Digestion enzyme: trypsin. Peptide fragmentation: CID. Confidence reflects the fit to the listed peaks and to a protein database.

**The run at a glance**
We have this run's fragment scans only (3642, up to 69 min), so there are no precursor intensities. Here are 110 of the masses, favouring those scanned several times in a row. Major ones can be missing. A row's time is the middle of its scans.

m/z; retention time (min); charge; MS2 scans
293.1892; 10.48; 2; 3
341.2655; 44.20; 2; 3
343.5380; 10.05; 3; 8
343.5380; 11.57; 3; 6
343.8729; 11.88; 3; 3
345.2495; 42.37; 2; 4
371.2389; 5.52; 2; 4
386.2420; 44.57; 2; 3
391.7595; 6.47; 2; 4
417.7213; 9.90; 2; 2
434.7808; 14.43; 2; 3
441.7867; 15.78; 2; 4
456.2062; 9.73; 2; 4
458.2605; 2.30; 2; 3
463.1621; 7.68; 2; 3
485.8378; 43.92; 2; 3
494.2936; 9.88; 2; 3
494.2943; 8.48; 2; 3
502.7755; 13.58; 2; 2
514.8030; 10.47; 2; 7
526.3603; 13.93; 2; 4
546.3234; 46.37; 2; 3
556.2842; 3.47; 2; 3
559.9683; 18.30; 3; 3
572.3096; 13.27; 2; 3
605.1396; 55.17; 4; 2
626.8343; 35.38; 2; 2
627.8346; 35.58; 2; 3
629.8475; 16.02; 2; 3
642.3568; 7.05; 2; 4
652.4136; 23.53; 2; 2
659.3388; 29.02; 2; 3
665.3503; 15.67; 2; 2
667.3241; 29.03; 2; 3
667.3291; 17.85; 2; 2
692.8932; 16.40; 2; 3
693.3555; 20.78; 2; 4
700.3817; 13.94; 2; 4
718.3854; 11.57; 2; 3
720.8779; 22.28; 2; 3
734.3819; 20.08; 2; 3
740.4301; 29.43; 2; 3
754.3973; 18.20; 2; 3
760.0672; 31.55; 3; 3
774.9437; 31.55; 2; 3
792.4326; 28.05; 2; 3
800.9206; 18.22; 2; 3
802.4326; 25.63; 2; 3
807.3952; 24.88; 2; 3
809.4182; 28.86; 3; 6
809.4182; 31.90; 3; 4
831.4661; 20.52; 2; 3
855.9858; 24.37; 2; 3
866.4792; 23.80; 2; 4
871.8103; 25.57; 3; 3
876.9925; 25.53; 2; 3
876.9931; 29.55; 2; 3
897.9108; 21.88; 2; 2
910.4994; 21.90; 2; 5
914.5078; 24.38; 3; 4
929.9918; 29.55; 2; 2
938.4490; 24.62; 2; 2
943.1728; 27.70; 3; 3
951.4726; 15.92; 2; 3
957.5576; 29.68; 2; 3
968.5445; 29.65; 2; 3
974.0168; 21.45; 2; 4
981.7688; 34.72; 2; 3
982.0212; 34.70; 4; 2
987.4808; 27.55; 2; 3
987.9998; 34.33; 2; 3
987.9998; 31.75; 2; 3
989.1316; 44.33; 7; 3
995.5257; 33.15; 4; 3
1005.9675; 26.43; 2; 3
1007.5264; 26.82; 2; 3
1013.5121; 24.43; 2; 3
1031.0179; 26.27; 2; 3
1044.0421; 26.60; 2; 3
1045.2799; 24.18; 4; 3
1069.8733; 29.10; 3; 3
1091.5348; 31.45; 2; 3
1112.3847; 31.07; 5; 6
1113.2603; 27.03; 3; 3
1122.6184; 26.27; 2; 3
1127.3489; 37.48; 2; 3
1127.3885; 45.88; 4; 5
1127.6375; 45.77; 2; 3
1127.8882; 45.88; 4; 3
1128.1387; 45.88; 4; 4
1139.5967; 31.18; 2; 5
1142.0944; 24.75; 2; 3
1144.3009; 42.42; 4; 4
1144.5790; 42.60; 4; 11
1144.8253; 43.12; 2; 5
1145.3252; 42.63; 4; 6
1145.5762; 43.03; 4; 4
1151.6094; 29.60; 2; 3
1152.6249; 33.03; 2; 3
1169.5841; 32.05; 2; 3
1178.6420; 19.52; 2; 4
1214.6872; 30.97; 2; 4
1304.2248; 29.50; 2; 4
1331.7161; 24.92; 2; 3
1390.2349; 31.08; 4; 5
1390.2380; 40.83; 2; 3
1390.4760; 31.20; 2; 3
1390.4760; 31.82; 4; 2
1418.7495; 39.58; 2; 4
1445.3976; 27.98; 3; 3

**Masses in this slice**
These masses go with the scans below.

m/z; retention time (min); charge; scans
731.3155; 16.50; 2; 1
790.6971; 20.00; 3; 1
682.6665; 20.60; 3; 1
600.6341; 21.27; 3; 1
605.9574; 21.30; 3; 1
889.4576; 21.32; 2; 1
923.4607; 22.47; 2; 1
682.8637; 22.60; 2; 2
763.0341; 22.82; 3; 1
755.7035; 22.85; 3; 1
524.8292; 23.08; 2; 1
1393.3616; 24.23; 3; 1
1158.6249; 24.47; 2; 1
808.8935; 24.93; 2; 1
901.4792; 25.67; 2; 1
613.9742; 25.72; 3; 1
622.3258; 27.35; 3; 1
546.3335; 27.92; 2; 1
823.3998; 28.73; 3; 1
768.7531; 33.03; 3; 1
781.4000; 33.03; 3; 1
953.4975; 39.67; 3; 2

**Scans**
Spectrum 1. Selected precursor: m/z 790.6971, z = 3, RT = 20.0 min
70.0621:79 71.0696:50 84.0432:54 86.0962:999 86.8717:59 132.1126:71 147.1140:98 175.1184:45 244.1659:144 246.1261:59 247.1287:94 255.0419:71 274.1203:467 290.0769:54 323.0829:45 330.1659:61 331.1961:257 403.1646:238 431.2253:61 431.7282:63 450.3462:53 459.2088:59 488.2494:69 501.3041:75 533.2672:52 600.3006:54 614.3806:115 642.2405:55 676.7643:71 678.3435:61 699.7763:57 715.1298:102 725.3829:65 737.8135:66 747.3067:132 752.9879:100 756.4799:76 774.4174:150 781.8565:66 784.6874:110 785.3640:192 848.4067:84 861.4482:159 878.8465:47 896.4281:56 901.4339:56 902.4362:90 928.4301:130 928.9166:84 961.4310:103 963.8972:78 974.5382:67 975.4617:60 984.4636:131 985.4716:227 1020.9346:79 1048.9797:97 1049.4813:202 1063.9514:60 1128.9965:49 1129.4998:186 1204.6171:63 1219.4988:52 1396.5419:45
Sequences that fit:
  IC(cam)ELC(cam)SC(cam)KDETLSC(cam)IGLSPK: secure
Assignments: [(147.1140, "y1"), (244.1659, "y2"), (331.1961, "y3"), (501.3041, "y5"), (614.3806, "y6"), (774.4174, "y7"), (861.4482, "y8"), (431.2253, "y8²⁺"), (974.5382, "y9"), (1204.6171, "y11"), (984.4636, "y17²⁺"), (1048.9797, "y18²⁺"), (1128.9965, "y19²⁺"), (274.1203, "b2"), (403.1646, "b3"), (1396.5419, "b11"), (878.8465, "b14²⁺"), (963.8972, "b16²⁺"), (1063.9514, "b18²⁺"), (975.4617, "y17-H2O²⁺"), (246.1261, "a2"), (784.6874, "prec-H2O³⁺"), (290.0769, "int. C(cam)E"), (459.2088, "int. DETL"), (70.0621, "immonium P"), (84.0432, "immonium E-H2O"), (86.0962, "immonium L/I"), (431.7282, "y8²⁺ 13C"), (1049.4813, "y18²⁺ 13C")]

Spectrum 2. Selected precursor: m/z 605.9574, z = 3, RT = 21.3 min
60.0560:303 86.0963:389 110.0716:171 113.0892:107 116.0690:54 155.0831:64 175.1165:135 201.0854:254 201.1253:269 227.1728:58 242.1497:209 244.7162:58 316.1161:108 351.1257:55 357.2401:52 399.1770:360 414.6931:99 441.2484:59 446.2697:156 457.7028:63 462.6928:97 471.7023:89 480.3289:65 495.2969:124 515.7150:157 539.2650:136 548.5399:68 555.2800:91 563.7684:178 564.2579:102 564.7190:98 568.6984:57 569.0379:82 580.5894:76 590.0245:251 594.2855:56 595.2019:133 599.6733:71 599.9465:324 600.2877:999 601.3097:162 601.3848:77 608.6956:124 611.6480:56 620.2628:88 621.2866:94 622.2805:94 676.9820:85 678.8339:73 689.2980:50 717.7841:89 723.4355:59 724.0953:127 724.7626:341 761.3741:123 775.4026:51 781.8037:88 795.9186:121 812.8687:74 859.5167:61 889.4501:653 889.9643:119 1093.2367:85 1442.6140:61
Sequences that fit:
  EALQPIHDLADEAISR with a calcium ion in place of two protons (+37.947 Da) (unlocalised): uncertain
Assignments: [(175.1165, "y1"), (446.2697, "y4"), (761.3741, "y7"), (201.0854, "b2"), (471.7023, "b8²⁺"), (563.7684, "b10²⁺"), (621.2866, "b11²⁺"), (462.6928, "b8-H2O²⁺"), (812.8687, "b15-NH3²⁺"), (599.9465, "prec-H2O³⁺"), (600.2877, "prec-NH3³⁺"), (86.0963, "immonium L/I"), (110.0716, "immonium H")]

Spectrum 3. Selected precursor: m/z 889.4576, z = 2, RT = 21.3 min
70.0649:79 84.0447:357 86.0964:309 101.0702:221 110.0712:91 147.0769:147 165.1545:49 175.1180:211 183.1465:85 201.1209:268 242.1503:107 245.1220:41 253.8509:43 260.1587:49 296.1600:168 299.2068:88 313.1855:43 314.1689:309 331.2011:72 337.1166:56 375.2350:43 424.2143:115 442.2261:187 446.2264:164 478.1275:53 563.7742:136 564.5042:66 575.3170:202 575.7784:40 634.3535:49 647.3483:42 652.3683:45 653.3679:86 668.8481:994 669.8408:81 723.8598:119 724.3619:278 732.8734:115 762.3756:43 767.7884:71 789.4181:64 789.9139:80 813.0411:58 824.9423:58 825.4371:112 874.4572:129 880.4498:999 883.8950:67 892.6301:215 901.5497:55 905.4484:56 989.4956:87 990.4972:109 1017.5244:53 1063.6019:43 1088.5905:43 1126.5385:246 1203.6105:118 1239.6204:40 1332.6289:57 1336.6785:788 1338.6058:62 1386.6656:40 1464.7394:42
Sequences that fit:
  EALQPIHDLADEAISR: secure
Assignments: [(175.1180, "y1"), (375.2350, "y3"), (575.3170, "y5"), (874.4572, "y8"), (989.4956, "y9"), (1126.5385, "y10"), (563.7742, "y10²⁺"), (1239.6204, "y11"), (1336.6785, "y12"), (668.8481, "y12²⁺"), (1464.7394, "y13"), (732.8734, "y13²⁺"), (824.9423, "y15²⁺"), (314.1689, "b3"), (442.2261, "b4"), (652.3683, "b6"), (789.4181, "b7"), (1017.5244, "b9"), (1088.5905, "b10"), (1203.6105, "b11"), (1332.6289, "b12"), (245.1220, "y2-NH3"), (723.8598, "y13-H2O²⁺"), (724.3619, "y13-NH3²⁺"), (296.1600, "b3-H2O"), (424.2143, "b4-H2O"), (634.3535, "b6-H2O"), (1386.6656, "b13-NH3"), (880.4498, "prec-H2O²⁺"), (201.1209, "int. IS"), (242.1503, "int. LQ"), (313.1855, "int. ALQ"), (647.3483, "int. PIHDLA"), (70.0649, "immonium P"), (84.0447, "immonium E-H2O"), (86.0964, "immonium L/I"), (101.0702, "immonium Q"), (110.0712, "immonium H"), (825.4371, "y15²⁺ 13C")]

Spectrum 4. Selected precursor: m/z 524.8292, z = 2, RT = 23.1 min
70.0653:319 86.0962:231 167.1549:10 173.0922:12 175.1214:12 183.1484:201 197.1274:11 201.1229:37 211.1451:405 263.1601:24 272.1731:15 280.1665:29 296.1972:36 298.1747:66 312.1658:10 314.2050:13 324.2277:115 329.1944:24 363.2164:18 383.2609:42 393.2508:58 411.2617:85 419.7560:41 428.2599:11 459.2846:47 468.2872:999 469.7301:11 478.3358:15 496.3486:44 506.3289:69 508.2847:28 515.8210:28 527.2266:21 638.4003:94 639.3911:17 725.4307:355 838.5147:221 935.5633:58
Sequences that fit:
  LPLSLPVGPR: secure
Assignments: [(175.1214, "y1"), (272.1731, "y2"), (329.1944, "y3"), (428.2599, "y4"), (263.1601, "y5²⁺"), (638.4003, "y6"), (725.4307, "y7"), (363.2164, "y7²⁺"), (838.5147, "y8"), (419.7560, "y8²⁺"), (935.5633, "y9"), (468.2872, "y9²⁺"), (211.1451, "b2"), (324.2277, "b3"), (411.2617, "b4"), (312.1658, "y3-NH3"), (508.2847, "y5-NH3"), (459.2846, "y9-H2O²⁺"), (393.2508, "b4-H2O"), (506.3289, "b5-H2O"), (183.1484, "a2"), (515.8210, "prec-H2O²⁺"), (197.1274, "int. PV"), (201.1229, "int. LS"), (280.1665, "int. PLS-H2O"), (296.1972, "int. LSL-H2O"), (298.1747, "int. PLS"), (314.2050, "int. LSL"), (70.0653, "immonium P"), (86.0962, "immonium L/I")]

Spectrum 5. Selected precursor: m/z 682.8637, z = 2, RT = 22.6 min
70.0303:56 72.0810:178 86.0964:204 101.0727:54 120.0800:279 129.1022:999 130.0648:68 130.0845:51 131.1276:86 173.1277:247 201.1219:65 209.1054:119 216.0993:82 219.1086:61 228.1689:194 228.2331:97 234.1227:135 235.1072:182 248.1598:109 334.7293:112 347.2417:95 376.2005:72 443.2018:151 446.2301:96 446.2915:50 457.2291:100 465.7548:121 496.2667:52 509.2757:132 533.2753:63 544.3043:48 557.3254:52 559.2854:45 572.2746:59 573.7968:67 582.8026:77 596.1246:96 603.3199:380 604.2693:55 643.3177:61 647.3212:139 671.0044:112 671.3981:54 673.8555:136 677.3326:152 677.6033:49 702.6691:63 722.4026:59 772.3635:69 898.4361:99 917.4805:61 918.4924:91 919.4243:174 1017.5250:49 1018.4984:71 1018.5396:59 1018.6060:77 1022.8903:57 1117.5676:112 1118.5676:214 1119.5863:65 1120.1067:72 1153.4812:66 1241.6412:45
Sequences that fit:
  KVDHYLTPYTK: probable
Assignments: [(248.1598, "y2"), (722.4026, "y6"), (228.1689, "b2"), (643.3177, "b5"), (1117.5676, "b9"), (559.2854, "b9²⁺"), (129.1022, "y1-H2O"), (130.0845, "y1-NH3"), (673.8555, "prec-H2O²⁺"), (72.0810, "immonium V"), (86.0964, "immonium L/I")]

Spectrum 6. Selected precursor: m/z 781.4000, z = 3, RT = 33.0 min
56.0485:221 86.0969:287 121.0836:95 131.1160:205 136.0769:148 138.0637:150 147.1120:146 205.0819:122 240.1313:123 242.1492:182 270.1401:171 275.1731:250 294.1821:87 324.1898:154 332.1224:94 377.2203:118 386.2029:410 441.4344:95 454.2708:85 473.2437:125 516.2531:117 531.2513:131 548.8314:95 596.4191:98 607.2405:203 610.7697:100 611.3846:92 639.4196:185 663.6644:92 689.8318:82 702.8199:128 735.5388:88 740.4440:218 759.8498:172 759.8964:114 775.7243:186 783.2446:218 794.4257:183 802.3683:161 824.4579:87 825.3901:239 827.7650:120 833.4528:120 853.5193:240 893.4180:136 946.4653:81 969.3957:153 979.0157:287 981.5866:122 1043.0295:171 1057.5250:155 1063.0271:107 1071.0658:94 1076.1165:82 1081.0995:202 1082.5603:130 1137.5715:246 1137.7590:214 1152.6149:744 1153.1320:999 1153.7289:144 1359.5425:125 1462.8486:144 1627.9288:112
Sequences that fit:
  GSLQYQFGSELLQLPVHLFK with a calcium ion in place of two protons (+37.947 Da); the site is not settled: uncertain
Assignments: [(147.1120, "y1"), (294.1821, "y2"), (740.4440, "y6"), (853.5193, "y7"), (981.5866, "y8"), (759.8964, "y13²⁺"), (833.4528, "y14²⁺"), (979.0157, "y16²⁺"), (1043.0295, "y17²⁺"), (386.2029, "b4"), (240.1313, "b3-H2O"), (531.2513, "b5-H2O"), (775.7243, "prec-NH3³⁺"), (86.0969, "immonium L/I"), (136.0769, "immonium Y")]

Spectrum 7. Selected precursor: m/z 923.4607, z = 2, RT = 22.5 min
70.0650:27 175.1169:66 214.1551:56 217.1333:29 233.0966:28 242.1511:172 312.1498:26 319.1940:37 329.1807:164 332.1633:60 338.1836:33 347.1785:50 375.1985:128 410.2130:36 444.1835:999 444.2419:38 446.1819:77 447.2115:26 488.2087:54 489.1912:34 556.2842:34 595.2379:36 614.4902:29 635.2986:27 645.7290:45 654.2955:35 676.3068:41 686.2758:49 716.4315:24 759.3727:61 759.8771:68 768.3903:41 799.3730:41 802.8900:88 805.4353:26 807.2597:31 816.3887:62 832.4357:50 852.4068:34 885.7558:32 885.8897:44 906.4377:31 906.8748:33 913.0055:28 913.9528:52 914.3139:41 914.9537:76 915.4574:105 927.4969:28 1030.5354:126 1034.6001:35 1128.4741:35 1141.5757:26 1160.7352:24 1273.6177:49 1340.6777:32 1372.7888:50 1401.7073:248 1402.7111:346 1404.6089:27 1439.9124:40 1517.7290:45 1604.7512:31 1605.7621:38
Sequences that fit:
  QISPFNEPTGVAVMEAR: secure
Assignments: [(175.1169, "y1"), (375.1985, "y3"), (832.4357, "y8"), (1030.5354, "y10"), (1273.6177, "y12"), (1517.7290, "y14"), (759.3727, "y14²⁺"), (1604.7512, "y15"), (802.8900, "y15²⁺"), (242.1511, "b2"), (329.1807, "b3"), (816.3887, "b7"), (1340.6777, "b13"), (915.4574, "y9-H2O"), (1141.5757, "y11-H2O"), (312.1498, "b3-NH3"), (556.2842, "b5-NH3"), (799.3730, "b7-NH3"), (214.1551, "a2"), (914.9537, "prec-NH3²⁺"), (70.0650, "immonium P"), (759.8771, "y14²⁺ 13C"), (1605.7621, "y15 13C")]

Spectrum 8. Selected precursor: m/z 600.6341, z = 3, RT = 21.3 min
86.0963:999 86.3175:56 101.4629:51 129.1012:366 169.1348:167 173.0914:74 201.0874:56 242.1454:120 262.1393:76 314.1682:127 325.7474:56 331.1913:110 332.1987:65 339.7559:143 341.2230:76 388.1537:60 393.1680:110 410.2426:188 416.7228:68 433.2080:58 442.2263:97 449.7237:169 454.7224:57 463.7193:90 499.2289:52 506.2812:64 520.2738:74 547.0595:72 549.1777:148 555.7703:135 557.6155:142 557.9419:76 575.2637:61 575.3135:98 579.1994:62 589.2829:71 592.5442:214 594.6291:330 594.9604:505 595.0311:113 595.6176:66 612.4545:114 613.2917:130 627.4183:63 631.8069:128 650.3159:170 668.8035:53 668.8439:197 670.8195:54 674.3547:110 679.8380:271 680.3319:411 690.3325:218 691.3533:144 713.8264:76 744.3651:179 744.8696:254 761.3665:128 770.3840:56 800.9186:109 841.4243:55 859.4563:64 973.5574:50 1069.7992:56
Sequences that fit: unidentified

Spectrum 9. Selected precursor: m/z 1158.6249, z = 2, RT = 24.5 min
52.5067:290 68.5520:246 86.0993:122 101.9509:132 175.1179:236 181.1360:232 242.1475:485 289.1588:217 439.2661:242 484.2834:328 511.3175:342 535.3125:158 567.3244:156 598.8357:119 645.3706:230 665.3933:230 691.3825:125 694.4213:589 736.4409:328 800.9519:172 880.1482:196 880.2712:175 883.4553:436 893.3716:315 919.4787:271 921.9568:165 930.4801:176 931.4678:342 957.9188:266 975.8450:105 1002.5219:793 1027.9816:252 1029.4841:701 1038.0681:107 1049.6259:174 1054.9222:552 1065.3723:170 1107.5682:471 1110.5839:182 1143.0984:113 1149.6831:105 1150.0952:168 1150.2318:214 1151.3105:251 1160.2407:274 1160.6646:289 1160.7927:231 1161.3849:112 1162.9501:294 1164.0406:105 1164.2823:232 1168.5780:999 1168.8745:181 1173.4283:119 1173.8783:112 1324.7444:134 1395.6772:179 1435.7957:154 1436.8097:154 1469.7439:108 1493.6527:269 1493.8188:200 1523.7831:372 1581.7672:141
Sequences that fit:
  IQKNPVLQQVACLGYSSVVNR: uncertain
Assignments: [(175.1179, "y1"), (289.1588, "y2"), (1168.5780, "y11"), (1395.6772, "y13"), (1523.7831, "y14"), (1038.0681, "y19²⁺"), (242.1475, "b2"), (484.2834, "b4"), (1049.6259, "b9"), (1435.7957, "b13"), (1150.0952, "prec-NH3²⁺"), (439.2661, "int. KNPV"), (665.3933, "int. PVLQQV"), (86.0993, "immonium L/I"), (1436.8097, "b13 13C")]

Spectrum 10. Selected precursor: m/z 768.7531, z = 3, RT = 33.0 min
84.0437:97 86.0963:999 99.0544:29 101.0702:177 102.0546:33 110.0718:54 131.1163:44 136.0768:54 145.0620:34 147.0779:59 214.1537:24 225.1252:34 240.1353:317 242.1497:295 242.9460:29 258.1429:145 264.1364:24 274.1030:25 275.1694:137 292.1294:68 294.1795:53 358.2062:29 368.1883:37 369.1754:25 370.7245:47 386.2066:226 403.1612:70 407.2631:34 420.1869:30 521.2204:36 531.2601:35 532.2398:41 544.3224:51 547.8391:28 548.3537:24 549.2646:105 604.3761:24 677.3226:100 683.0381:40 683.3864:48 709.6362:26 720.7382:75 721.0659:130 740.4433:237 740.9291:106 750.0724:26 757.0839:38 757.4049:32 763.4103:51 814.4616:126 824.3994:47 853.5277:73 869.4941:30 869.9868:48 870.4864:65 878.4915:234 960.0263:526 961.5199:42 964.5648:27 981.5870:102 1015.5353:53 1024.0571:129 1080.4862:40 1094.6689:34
Sequences that fit:
  GSLQYQFGSELLQLPVHLFK: secure
Assignments: [(294.1795, "y2"), (407.2631, "y3"), (544.3224, "y4"), (740.4433, "y6"), (370.7245, "y6²⁺"), (853.5277, "y7"), (981.5870, "y8"), (1094.6689, "y9"), (547.8391, "y9²⁺"), (604.3761, "y10²⁺"), (740.9291, "y13²⁺"), (814.4616, "y14²⁺"), (878.4915, "y15²⁺"), (960.0263, "y16²⁺"), (1024.0571, "y17²⁺"), (683.0381, "y17³⁺"), (145.0620, "b2"), (258.1429, "b3"), (386.2066, "b4"), (549.2646, "b5"), (677.3226, "b6"), (824.3994, "b7"), (964.5648, "y8-NH3"), (869.4941, "y15-H2O²⁺"), (869.9868, "y15-NH3²⁺"), (1015.5353, "y17-NH3²⁺"), (240.1353, "b3-H2O"), (368.1883, "b4-H2O"), (369.1754, "b4-NH3"), (531.2601, "b5-H2O"), (532.2398, "b5-NH3"), (358.2062, "a4"), (214.1537, "int. LQ-CO"), (242.1497, "int. LQ"), (274.1030, "int. GSE"), (292.1294, "int. QY"), (420.1869, "int. QYQ"), (84.0437, "immonium E-H2O"), (86.0963, "immonium L/I"), (101.0702, "immonium Q"), (102.0546, "immonium E"), (110.0718, "immonium H"), (136.0768, "immonium Y"), (870.4864, "y15-NH3²⁺ 13C")]

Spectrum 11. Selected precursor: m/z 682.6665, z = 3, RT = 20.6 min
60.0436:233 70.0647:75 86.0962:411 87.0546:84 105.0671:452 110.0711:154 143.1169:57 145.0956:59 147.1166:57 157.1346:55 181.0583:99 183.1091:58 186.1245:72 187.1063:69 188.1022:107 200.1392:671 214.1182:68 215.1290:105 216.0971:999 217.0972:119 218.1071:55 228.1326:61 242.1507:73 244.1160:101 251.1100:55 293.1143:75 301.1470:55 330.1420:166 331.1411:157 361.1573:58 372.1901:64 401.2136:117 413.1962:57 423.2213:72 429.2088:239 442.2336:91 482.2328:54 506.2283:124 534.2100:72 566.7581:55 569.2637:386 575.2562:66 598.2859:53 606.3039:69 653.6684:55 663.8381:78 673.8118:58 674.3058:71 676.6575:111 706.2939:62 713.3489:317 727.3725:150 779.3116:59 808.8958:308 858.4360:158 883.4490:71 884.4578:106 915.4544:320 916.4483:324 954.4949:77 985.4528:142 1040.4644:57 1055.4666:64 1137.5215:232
Sequences that fit: unknown

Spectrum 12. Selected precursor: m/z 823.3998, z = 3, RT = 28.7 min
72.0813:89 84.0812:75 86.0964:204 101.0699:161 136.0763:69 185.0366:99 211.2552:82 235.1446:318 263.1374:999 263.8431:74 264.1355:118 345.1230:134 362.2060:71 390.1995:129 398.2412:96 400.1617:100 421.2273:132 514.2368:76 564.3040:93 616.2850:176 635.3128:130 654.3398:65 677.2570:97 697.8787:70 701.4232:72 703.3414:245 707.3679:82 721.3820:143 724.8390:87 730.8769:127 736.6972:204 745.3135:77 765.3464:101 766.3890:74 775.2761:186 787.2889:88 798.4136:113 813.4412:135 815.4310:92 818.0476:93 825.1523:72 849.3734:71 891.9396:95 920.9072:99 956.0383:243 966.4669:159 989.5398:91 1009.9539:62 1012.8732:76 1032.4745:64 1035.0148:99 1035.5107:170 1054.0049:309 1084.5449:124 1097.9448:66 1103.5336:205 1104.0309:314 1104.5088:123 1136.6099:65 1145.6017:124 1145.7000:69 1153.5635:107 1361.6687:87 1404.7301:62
Sequences that fit: none found

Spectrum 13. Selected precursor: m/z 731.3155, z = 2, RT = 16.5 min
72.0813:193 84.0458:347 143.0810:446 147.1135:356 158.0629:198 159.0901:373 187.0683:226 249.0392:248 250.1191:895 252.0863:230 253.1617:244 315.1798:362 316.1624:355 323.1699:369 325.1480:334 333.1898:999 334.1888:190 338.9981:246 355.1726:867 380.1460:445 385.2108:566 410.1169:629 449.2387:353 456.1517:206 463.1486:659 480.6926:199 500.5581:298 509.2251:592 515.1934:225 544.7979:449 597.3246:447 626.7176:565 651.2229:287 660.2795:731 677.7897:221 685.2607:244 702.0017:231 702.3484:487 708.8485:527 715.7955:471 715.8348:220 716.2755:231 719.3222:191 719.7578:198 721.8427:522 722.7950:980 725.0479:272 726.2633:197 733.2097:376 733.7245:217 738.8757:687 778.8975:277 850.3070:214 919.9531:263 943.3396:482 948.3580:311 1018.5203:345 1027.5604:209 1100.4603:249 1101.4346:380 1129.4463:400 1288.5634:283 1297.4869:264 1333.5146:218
Sequences that fit:
  AANEENYESVWK plus a sodium ion in place of a proton (+21.982 Da), site not determined: outside chance
Assignments: [(147.1135, "y1"), (333.1898, "y2"), (660.2795, "y10²⁺"), (143.0810, "b2"), (651.2229, "b6"), (943.3396, "b8"), (1129.4463, "b10"), (315.1798, "y2-H2O"), (316.1624, "y2-NH3"), (1297.4869, "b11-H2O"), (722.7950, "prec-NH3²⁺"), (380.1460, "int. YES"), (72.0813, "immonium V"), (159.0901, "immonium W")]

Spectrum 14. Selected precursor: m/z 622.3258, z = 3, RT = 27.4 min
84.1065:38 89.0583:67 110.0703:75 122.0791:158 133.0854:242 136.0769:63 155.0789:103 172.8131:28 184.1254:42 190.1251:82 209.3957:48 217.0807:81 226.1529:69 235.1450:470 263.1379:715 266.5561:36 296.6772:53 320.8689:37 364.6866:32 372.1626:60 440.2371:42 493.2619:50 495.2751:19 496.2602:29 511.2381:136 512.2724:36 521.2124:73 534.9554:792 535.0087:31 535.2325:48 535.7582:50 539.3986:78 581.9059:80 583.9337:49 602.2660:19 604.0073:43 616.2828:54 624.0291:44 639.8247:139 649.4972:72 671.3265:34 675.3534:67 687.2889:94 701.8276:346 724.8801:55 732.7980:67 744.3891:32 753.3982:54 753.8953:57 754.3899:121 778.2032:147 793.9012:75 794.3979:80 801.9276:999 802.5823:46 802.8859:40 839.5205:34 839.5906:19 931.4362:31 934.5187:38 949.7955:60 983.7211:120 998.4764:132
Sequences that fit: unknown

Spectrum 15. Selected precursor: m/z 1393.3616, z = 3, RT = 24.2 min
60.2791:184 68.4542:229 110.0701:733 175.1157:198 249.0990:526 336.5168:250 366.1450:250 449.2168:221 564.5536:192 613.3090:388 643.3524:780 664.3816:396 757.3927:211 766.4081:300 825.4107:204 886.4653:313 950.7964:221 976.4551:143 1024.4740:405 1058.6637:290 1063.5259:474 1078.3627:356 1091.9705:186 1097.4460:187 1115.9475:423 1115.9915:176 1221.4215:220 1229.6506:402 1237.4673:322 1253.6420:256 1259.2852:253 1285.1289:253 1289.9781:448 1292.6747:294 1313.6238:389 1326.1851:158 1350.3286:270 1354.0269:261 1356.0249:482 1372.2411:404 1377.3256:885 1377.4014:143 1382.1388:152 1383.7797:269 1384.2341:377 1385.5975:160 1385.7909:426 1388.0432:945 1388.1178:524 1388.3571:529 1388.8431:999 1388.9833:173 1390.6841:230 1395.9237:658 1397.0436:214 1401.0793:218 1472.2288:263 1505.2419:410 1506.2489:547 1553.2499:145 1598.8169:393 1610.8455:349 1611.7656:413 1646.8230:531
Sequences that fit:
  IKYTHNEAVITQAEVEEVHQFTPFHEITGGNAIVEAR: probable
Assignments: [(175.1157, "y1"), (886.4653, "y9"), (1229.6506, "y12"), (1610.8455, "y15"), (1390.6841, "y25²⁺"), (1505.2419, "y27²⁺"), (643.3524, "b5"), (757.3927, "b6"), (1598.8169, "b14"), (1646.8230, "b28²⁺"), (1553.2499, "y28-NH3²⁺"), (1253.6420, "b11-NH3"), (110.0701, "immonium H")]

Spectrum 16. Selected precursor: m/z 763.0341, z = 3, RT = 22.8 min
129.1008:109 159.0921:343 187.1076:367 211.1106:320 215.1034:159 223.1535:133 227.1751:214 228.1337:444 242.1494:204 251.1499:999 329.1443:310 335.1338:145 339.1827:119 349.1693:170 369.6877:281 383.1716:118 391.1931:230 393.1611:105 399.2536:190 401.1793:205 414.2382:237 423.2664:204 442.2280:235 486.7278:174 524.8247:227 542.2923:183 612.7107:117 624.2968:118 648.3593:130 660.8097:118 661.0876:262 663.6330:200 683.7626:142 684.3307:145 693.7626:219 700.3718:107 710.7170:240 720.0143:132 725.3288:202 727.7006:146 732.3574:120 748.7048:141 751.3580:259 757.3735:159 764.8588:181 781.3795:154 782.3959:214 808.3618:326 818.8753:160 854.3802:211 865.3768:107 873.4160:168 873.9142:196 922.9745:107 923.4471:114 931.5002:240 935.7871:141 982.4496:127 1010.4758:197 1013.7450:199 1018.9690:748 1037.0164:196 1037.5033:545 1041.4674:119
Sequences that fit:
  IHSIEAAEYNGIWPTSSFSR plus a sodium ion in place of a proton (+21.982 Da), site not determined: outside chance
Assignments: [(684.3307, "y6"), (781.3795, "y7"), (391.1931, "y7²⁺"), (818.8753, "y14²⁺"), (854.3802, "y15²⁺"), (1018.9690, "y18²⁺"), (251.1499, "b2"), (873.4160, "b8"), (660.8097, "b12²⁺"), (1010.4758, "y18-NH3²⁺"), (223.1535, "a2"), (335.1338, "int. YNG"), (159.0921, "immonium W")]

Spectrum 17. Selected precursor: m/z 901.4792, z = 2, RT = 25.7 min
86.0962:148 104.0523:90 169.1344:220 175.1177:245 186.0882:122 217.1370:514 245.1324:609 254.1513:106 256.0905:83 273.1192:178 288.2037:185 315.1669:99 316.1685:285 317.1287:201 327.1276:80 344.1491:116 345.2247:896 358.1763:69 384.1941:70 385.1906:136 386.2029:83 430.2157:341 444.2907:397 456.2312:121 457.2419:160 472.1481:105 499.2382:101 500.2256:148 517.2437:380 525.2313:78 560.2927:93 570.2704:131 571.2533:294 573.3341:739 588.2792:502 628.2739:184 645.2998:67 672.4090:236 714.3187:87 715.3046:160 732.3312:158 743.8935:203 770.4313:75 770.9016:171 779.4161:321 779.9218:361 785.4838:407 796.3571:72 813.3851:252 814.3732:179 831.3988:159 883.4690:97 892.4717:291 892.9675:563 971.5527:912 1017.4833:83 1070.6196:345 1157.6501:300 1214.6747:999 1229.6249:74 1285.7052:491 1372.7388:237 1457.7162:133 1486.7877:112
Sequences that fit:
  LMANSAGSVADLVEVGIR: secure
Assignments: [(175.1177, "y1"), (288.2037, "y2"), (345.2247, "y3"), (444.2907, "y4"), (573.3341, "y5"), (672.4090, "y6"), (785.4838, "y7"), (971.5527, "y9"), (1070.6196, "y10"), (1157.6501, "y11"), (1214.6747, "y12"), (1285.7052, "y13"), (1372.7388, "y14"), (1486.7877, "y15"), (743.8935, "y15²⁺"), (779.4161, "y16²⁺"), (245.1324, "b2"), (316.1685, "b3"), (430.2157, "b4"), (517.2437, "b5"), (588.2792, "b6"), (645.2998, "b7"), (732.3312, "b8"), (831.3988, "b9"), (1017.4833, "b11"), (1229.6249, "b13"), (1457.7162, "b15"), (770.9016, "y16-NH3²⁺"), (499.2382, "b5-H2O"), (500.2256, "b5-NH3"), (570.2704, "b6-H2O"), (571.2533, "b6-NH3"), (628.2739, "b7-NH3"), (714.3187, "b8-H2O"), (715.3046, "b8-NH3"), (813.3851, "b9-H2O"), (814.3732, "b9-NH3"), (217.1370, "a2"), (892.4717, "prec-H2O²⁺"), (892.9675, "prec-NH3²⁺"), (186.0882, "int. AN"), (273.1192, "int. ANS"), (315.1669, "int. AGSV"), (317.1287, "int. MAN"), (86.0962, "immonium L/I"), (104.0523, "immonium M"), (779.9218, "y16²⁺ 13C")]

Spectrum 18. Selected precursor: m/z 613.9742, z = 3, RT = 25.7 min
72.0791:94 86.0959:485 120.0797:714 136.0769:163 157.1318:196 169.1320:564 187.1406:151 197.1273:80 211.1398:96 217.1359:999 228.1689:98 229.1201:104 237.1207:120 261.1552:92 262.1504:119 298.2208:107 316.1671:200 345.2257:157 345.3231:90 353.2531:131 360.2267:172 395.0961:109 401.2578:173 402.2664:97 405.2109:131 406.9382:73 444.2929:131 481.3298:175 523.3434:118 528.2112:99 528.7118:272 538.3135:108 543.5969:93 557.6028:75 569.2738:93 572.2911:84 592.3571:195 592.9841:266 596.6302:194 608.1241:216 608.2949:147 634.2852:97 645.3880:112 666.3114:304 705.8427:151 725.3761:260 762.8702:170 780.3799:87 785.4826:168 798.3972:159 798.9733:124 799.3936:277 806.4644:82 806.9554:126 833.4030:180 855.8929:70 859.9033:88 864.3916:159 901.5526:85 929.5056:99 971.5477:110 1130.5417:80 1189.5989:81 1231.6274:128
Sequences that fit:
  LMANSAGSVADLVEVGIR with a potassium ion in place of a proton (+37.956 Da); the site is not settled: uncertain
Assignments: [(345.2257, "y3"), (444.2929, "y4"), (785.4826, "y7"), (705.8427, "y14²⁺"), (762.8702, "y15²⁺"), (798.3972, "y16²⁺"), (316.1671, "b3"), (217.1359, "a2"), (608.2949, "prec-NH3³⁺"), (72.0791, "immonium V"), (86.0959, "immonium L/I")]

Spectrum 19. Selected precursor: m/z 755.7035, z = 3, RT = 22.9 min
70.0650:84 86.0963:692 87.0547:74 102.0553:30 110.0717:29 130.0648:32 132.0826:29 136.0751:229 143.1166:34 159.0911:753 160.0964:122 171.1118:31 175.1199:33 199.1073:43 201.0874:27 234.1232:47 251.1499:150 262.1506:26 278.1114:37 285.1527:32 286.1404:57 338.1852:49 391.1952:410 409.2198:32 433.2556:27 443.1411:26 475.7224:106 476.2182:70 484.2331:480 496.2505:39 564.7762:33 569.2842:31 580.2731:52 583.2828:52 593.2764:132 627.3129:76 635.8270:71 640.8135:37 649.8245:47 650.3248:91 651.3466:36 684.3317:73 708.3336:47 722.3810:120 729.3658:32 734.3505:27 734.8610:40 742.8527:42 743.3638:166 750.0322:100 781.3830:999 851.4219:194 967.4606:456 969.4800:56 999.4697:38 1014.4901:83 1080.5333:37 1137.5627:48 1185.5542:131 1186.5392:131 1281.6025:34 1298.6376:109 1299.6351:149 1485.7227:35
Sequences that fit:
  IHSIEAAEYNGIWPTSSFSR: secure
Assignments: [(175.1199, "y1"), (262.1506, "y2"), (409.2198, "y3"), (496.2505, "y4"), (583.2828, "y5"), (684.3317, "y6"), (781.3830, "y7"), (391.1952, "y7²⁺"), (967.4606, "y8"), (484.2331, "y8²⁺"), (1080.5333, "y9"), (1137.5627, "y10"), (569.2842, "y10²⁺"), (251.1499, "b2"), (338.1852, "b3"), (651.3466, "b6"), (722.3810, "b7"), (851.4219, "b8"), (1014.4901, "b9"), (564.7762, "b10²⁺"), (1185.5542, "b11"), (593.2764, "b11²⁺"), (1298.6376, "b12"), (649.8245, "b12²⁺"), (742.8527, "b13²⁺"), (475.7224, "y8-NH3²⁺"), (999.4697, "y18-NH3²⁺"), (433.2556, "b4-H2O"), (1281.6025, "b12-NH3"), (640.8135, "b12-H2O²⁺"), (734.3505, "b13-NH3²⁺"), (750.0322, "prec-NH3³⁺"), (143.1166, "int. GI-CO"), (171.1118, "int. GI"), (199.1073, "int. PT"), (201.0874, "int. EA"), (278.1114, "int. YN"), (285.1527, "int. NGI"), (286.1404, "int. PTS"), (70.0650, "immonium P"), (86.0963, "immonium L/I"), (87.0547, "immonium N"), (102.0553, "immonium E"), (110.0717, "immonium H"), (136.0751, "immonium Y"), (159.0911, "immonium W"), (160.0964, "immonium W 13C"), (1299.6351, "b12 13C")]

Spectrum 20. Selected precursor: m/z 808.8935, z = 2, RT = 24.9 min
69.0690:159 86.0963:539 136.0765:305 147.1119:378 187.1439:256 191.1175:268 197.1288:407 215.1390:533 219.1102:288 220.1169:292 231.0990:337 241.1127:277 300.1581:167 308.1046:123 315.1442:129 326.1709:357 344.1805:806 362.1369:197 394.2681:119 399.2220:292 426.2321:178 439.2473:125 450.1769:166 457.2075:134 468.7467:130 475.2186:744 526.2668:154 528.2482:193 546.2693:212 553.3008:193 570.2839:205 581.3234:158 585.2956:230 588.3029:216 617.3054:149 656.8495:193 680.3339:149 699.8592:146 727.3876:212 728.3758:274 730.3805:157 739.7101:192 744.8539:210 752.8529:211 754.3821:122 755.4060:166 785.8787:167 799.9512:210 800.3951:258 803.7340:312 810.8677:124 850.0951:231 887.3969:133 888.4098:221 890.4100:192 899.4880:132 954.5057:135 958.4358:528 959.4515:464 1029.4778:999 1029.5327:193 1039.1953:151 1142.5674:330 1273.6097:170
Sequences that fit:
  LTEMIAAC(cam)FSQAFK: favoured
Assignments: [(147.1119, "y1"), (727.3876, "y6"), (887.3969, "y7"), (958.4358, "y8"), (1029.4778, "y9"), (1142.5674, "y10"), (1273.6097, "y11"), (215.1390, "b2"), (344.1805, "b3"), (475.2186, "b4"), (588.3029, "b5"), (730.3805, "b7"), (890.4100, "b8"), (197.1288, "b2-H2O"), (326.1709, "b3-H2O"), (457.2075, "b4-H2O"), (187.1439, "a2"), (800.3951, "prec-NH3²⁺"), (191.1175, "int. AF-CO"), (219.1102, "int. AF"), (231.0990, "int. TE"), (308.1046, "int. C(cam)F"), (362.1369, "int. TEM"), (450.1769, "int. AAC(cam)F"), (86.0963, "immonium L/I")]

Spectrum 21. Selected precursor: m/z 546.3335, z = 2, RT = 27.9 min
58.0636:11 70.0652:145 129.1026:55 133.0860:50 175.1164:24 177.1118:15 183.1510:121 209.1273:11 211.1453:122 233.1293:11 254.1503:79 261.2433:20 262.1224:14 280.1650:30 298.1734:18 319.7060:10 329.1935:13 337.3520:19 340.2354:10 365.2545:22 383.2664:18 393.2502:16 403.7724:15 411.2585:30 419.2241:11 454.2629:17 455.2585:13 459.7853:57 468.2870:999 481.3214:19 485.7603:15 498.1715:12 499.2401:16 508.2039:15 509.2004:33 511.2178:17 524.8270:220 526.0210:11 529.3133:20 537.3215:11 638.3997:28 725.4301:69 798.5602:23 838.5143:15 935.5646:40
Compared with scan 4, the neutral mass is about 43.01 Da heavier. Shared peaks include scan 4's y1, y3, y6, y7, y8, y9 and y9²⁺. Moved by the same mass: that scan's b2 to 254.1503, b4 to 454.2629.
Sequences that fit:
  (carb)-LPLSLPVGPR: probable
Assignments: [(175.1164, "y1"), (329.1935, "y3"), (638.3997, "y6"), (319.7060, "y6²⁺"), (725.4301, "y7"), (838.5143, "y8"), (935.5646, "y9"), (468.2870, "y9²⁺"), (254.1503, "b2"), (454.2629, "b4"), (129.1026, "a1"), (537.3215, "prec-H2O²⁺"), (183.1510, "int. PL-CO"), (211.1453, "int. PL"), (280.1650, "int. PLS-H2O"), (298.1734, "int. PLS"), (411.2585, "int. PLSL"), (70.0652, "immonium P")]

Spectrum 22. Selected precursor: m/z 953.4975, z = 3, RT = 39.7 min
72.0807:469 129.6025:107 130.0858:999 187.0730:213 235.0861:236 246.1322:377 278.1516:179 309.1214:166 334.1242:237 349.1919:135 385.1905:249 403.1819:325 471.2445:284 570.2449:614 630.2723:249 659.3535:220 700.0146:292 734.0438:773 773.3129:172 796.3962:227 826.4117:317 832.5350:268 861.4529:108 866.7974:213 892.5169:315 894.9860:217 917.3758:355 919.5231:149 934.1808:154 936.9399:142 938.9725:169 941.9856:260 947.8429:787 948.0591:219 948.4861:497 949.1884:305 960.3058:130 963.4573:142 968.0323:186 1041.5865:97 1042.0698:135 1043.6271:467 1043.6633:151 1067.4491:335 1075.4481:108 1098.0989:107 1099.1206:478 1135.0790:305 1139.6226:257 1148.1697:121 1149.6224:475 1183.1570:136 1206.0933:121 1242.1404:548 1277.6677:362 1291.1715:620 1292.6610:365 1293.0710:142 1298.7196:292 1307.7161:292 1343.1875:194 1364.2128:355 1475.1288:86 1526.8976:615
Sequences that fit:
  MMAC(cam)AVIFETRPALALITTIANVAMK, carrying a sodium ion in place of a proton (+21.982 Da) at an undetermined site: uncertain
Assignments: [(278.1516, "y2"), (349.1919, "y3"), (1526.8976, "y15"), (892.5169, "y17²⁺"), (968.0323, "y18²⁺"), (1041.5865, "y19²⁺"), (1098.0989, "y20²⁺"), (1183.1570, "y22²⁺"), (1298.7196, "y24²⁺"), (1364.2128, "y25²⁺"), (334.1242, "b3"), (1075.4481, "b9"), (1206.0933, "b22²⁺"), (1291.1715, "b24²⁺"), (130.0858, "y1-NH3"), (72.0807, "immonium V")]

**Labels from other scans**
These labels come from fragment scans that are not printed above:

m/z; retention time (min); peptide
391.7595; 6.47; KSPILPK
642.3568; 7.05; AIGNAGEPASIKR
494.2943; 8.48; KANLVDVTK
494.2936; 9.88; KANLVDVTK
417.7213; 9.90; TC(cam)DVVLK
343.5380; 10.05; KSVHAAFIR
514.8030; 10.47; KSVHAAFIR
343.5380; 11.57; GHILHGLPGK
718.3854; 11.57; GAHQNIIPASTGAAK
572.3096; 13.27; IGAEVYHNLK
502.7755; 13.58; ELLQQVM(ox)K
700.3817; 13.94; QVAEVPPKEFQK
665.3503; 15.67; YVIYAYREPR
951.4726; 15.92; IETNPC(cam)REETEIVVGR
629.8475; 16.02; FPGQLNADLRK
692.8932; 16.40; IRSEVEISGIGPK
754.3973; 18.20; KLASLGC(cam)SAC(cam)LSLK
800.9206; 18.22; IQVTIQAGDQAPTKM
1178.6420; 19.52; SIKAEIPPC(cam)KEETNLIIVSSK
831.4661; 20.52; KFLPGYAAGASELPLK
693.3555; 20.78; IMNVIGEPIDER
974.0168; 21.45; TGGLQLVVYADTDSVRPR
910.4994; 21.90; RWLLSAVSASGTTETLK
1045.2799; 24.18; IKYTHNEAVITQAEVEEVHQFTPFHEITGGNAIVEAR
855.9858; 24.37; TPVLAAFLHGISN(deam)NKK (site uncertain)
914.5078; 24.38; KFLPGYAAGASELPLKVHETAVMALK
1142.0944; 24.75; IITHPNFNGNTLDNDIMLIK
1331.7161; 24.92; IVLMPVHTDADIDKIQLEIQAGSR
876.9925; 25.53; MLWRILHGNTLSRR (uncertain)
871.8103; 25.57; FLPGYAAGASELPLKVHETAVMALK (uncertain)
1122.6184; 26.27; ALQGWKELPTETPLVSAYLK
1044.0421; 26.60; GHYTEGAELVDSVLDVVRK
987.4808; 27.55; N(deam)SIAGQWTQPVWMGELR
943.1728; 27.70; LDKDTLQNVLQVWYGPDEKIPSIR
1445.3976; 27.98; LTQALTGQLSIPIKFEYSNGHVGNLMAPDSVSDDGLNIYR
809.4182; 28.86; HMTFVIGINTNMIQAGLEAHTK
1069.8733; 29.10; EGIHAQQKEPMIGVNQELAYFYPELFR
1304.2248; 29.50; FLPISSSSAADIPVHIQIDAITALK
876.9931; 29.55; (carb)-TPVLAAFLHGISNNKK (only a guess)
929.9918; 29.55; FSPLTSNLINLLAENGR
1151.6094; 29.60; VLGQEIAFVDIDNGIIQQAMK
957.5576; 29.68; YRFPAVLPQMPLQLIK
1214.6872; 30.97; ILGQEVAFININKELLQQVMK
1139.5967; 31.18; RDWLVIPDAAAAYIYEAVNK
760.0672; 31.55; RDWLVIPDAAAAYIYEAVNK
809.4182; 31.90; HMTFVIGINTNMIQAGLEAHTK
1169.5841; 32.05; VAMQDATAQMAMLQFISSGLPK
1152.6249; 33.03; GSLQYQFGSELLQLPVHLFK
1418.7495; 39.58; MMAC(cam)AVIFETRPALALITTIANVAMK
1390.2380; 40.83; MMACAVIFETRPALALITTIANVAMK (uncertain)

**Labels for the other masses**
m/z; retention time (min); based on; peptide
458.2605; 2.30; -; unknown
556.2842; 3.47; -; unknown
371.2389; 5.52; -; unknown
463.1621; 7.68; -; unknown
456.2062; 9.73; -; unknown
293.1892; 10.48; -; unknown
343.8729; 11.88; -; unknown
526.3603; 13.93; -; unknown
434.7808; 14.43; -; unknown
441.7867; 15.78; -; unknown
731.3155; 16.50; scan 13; AANEENYESVWK + a sodium ion in place of a proton (+21.982 Da) (site open) (only a guess)
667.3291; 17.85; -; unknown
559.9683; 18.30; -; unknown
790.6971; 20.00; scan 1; IC(cam)ELC(cam)SC(cam)KDETLSC(cam)IGLSPK
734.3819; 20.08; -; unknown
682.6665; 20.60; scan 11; unknown
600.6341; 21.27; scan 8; unknown
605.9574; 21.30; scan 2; EALQPIHDLADEAISR, carrying a calcium ion in place of two protons (+37.947 Da) at an undetermined site (only a guess)
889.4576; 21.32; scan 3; EALQPIHDLADEAISR
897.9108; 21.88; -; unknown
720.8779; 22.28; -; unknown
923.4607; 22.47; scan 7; QISPFNEPTGVAVMEAR
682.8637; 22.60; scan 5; KVDHYLTPYTK
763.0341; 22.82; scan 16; IHSIEAAEYNGIWPTSSFSR + a sodium ion in place of a proton (+21.982 Da) (site open) (only a guess)
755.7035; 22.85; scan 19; IHSIEAAEYNGIWPTSSFSR
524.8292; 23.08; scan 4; LPLSLPVGPR
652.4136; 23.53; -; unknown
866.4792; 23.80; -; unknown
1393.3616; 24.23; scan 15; IKYTHNEAVITQAEVEEVHQFTPFHEITGGNAIVEAR
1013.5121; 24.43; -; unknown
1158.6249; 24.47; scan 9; IQKNPVLQQVACLGYSSVVNR (uncertain)
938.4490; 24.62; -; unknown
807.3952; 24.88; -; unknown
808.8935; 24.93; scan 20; LTEMIAAC(cam)FSQAFK (uncertain)
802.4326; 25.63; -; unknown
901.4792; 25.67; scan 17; LMANSAGSVADLVEVGIR
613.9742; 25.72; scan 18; LMANSAGSVADLVEVGIR, carrying a potassium ion in place of a proton (+37.956 Da) at an undetermined site (only a guess)
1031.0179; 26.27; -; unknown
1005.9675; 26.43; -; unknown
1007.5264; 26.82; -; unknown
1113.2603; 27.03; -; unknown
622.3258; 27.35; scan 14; unknown
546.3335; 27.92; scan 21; (carb)-LPLSLPVGPR
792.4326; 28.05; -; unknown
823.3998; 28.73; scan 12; unknown
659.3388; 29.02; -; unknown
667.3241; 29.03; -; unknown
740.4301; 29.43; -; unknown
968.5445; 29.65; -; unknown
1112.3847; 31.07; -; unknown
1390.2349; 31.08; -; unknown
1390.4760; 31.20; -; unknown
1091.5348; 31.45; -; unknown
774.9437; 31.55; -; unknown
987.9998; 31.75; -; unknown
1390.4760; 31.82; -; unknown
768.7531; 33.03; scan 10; GSLQYQFGSELLQLPVHLFK
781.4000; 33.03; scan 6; GSLQYQFGSELLQLPVHLFK, carrying a calcium ion in place of two protons (+37.947 Da) at an undetermined site (only a guess)
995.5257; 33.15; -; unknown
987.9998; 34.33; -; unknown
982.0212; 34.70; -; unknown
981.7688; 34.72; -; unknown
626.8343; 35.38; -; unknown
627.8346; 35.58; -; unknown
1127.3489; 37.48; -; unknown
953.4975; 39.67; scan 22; MMAC(cam)AVIFETRPALALITTIANVAMK plus a sodium ion in place of a proton (+21.982 Da), site not determined (only a guess)
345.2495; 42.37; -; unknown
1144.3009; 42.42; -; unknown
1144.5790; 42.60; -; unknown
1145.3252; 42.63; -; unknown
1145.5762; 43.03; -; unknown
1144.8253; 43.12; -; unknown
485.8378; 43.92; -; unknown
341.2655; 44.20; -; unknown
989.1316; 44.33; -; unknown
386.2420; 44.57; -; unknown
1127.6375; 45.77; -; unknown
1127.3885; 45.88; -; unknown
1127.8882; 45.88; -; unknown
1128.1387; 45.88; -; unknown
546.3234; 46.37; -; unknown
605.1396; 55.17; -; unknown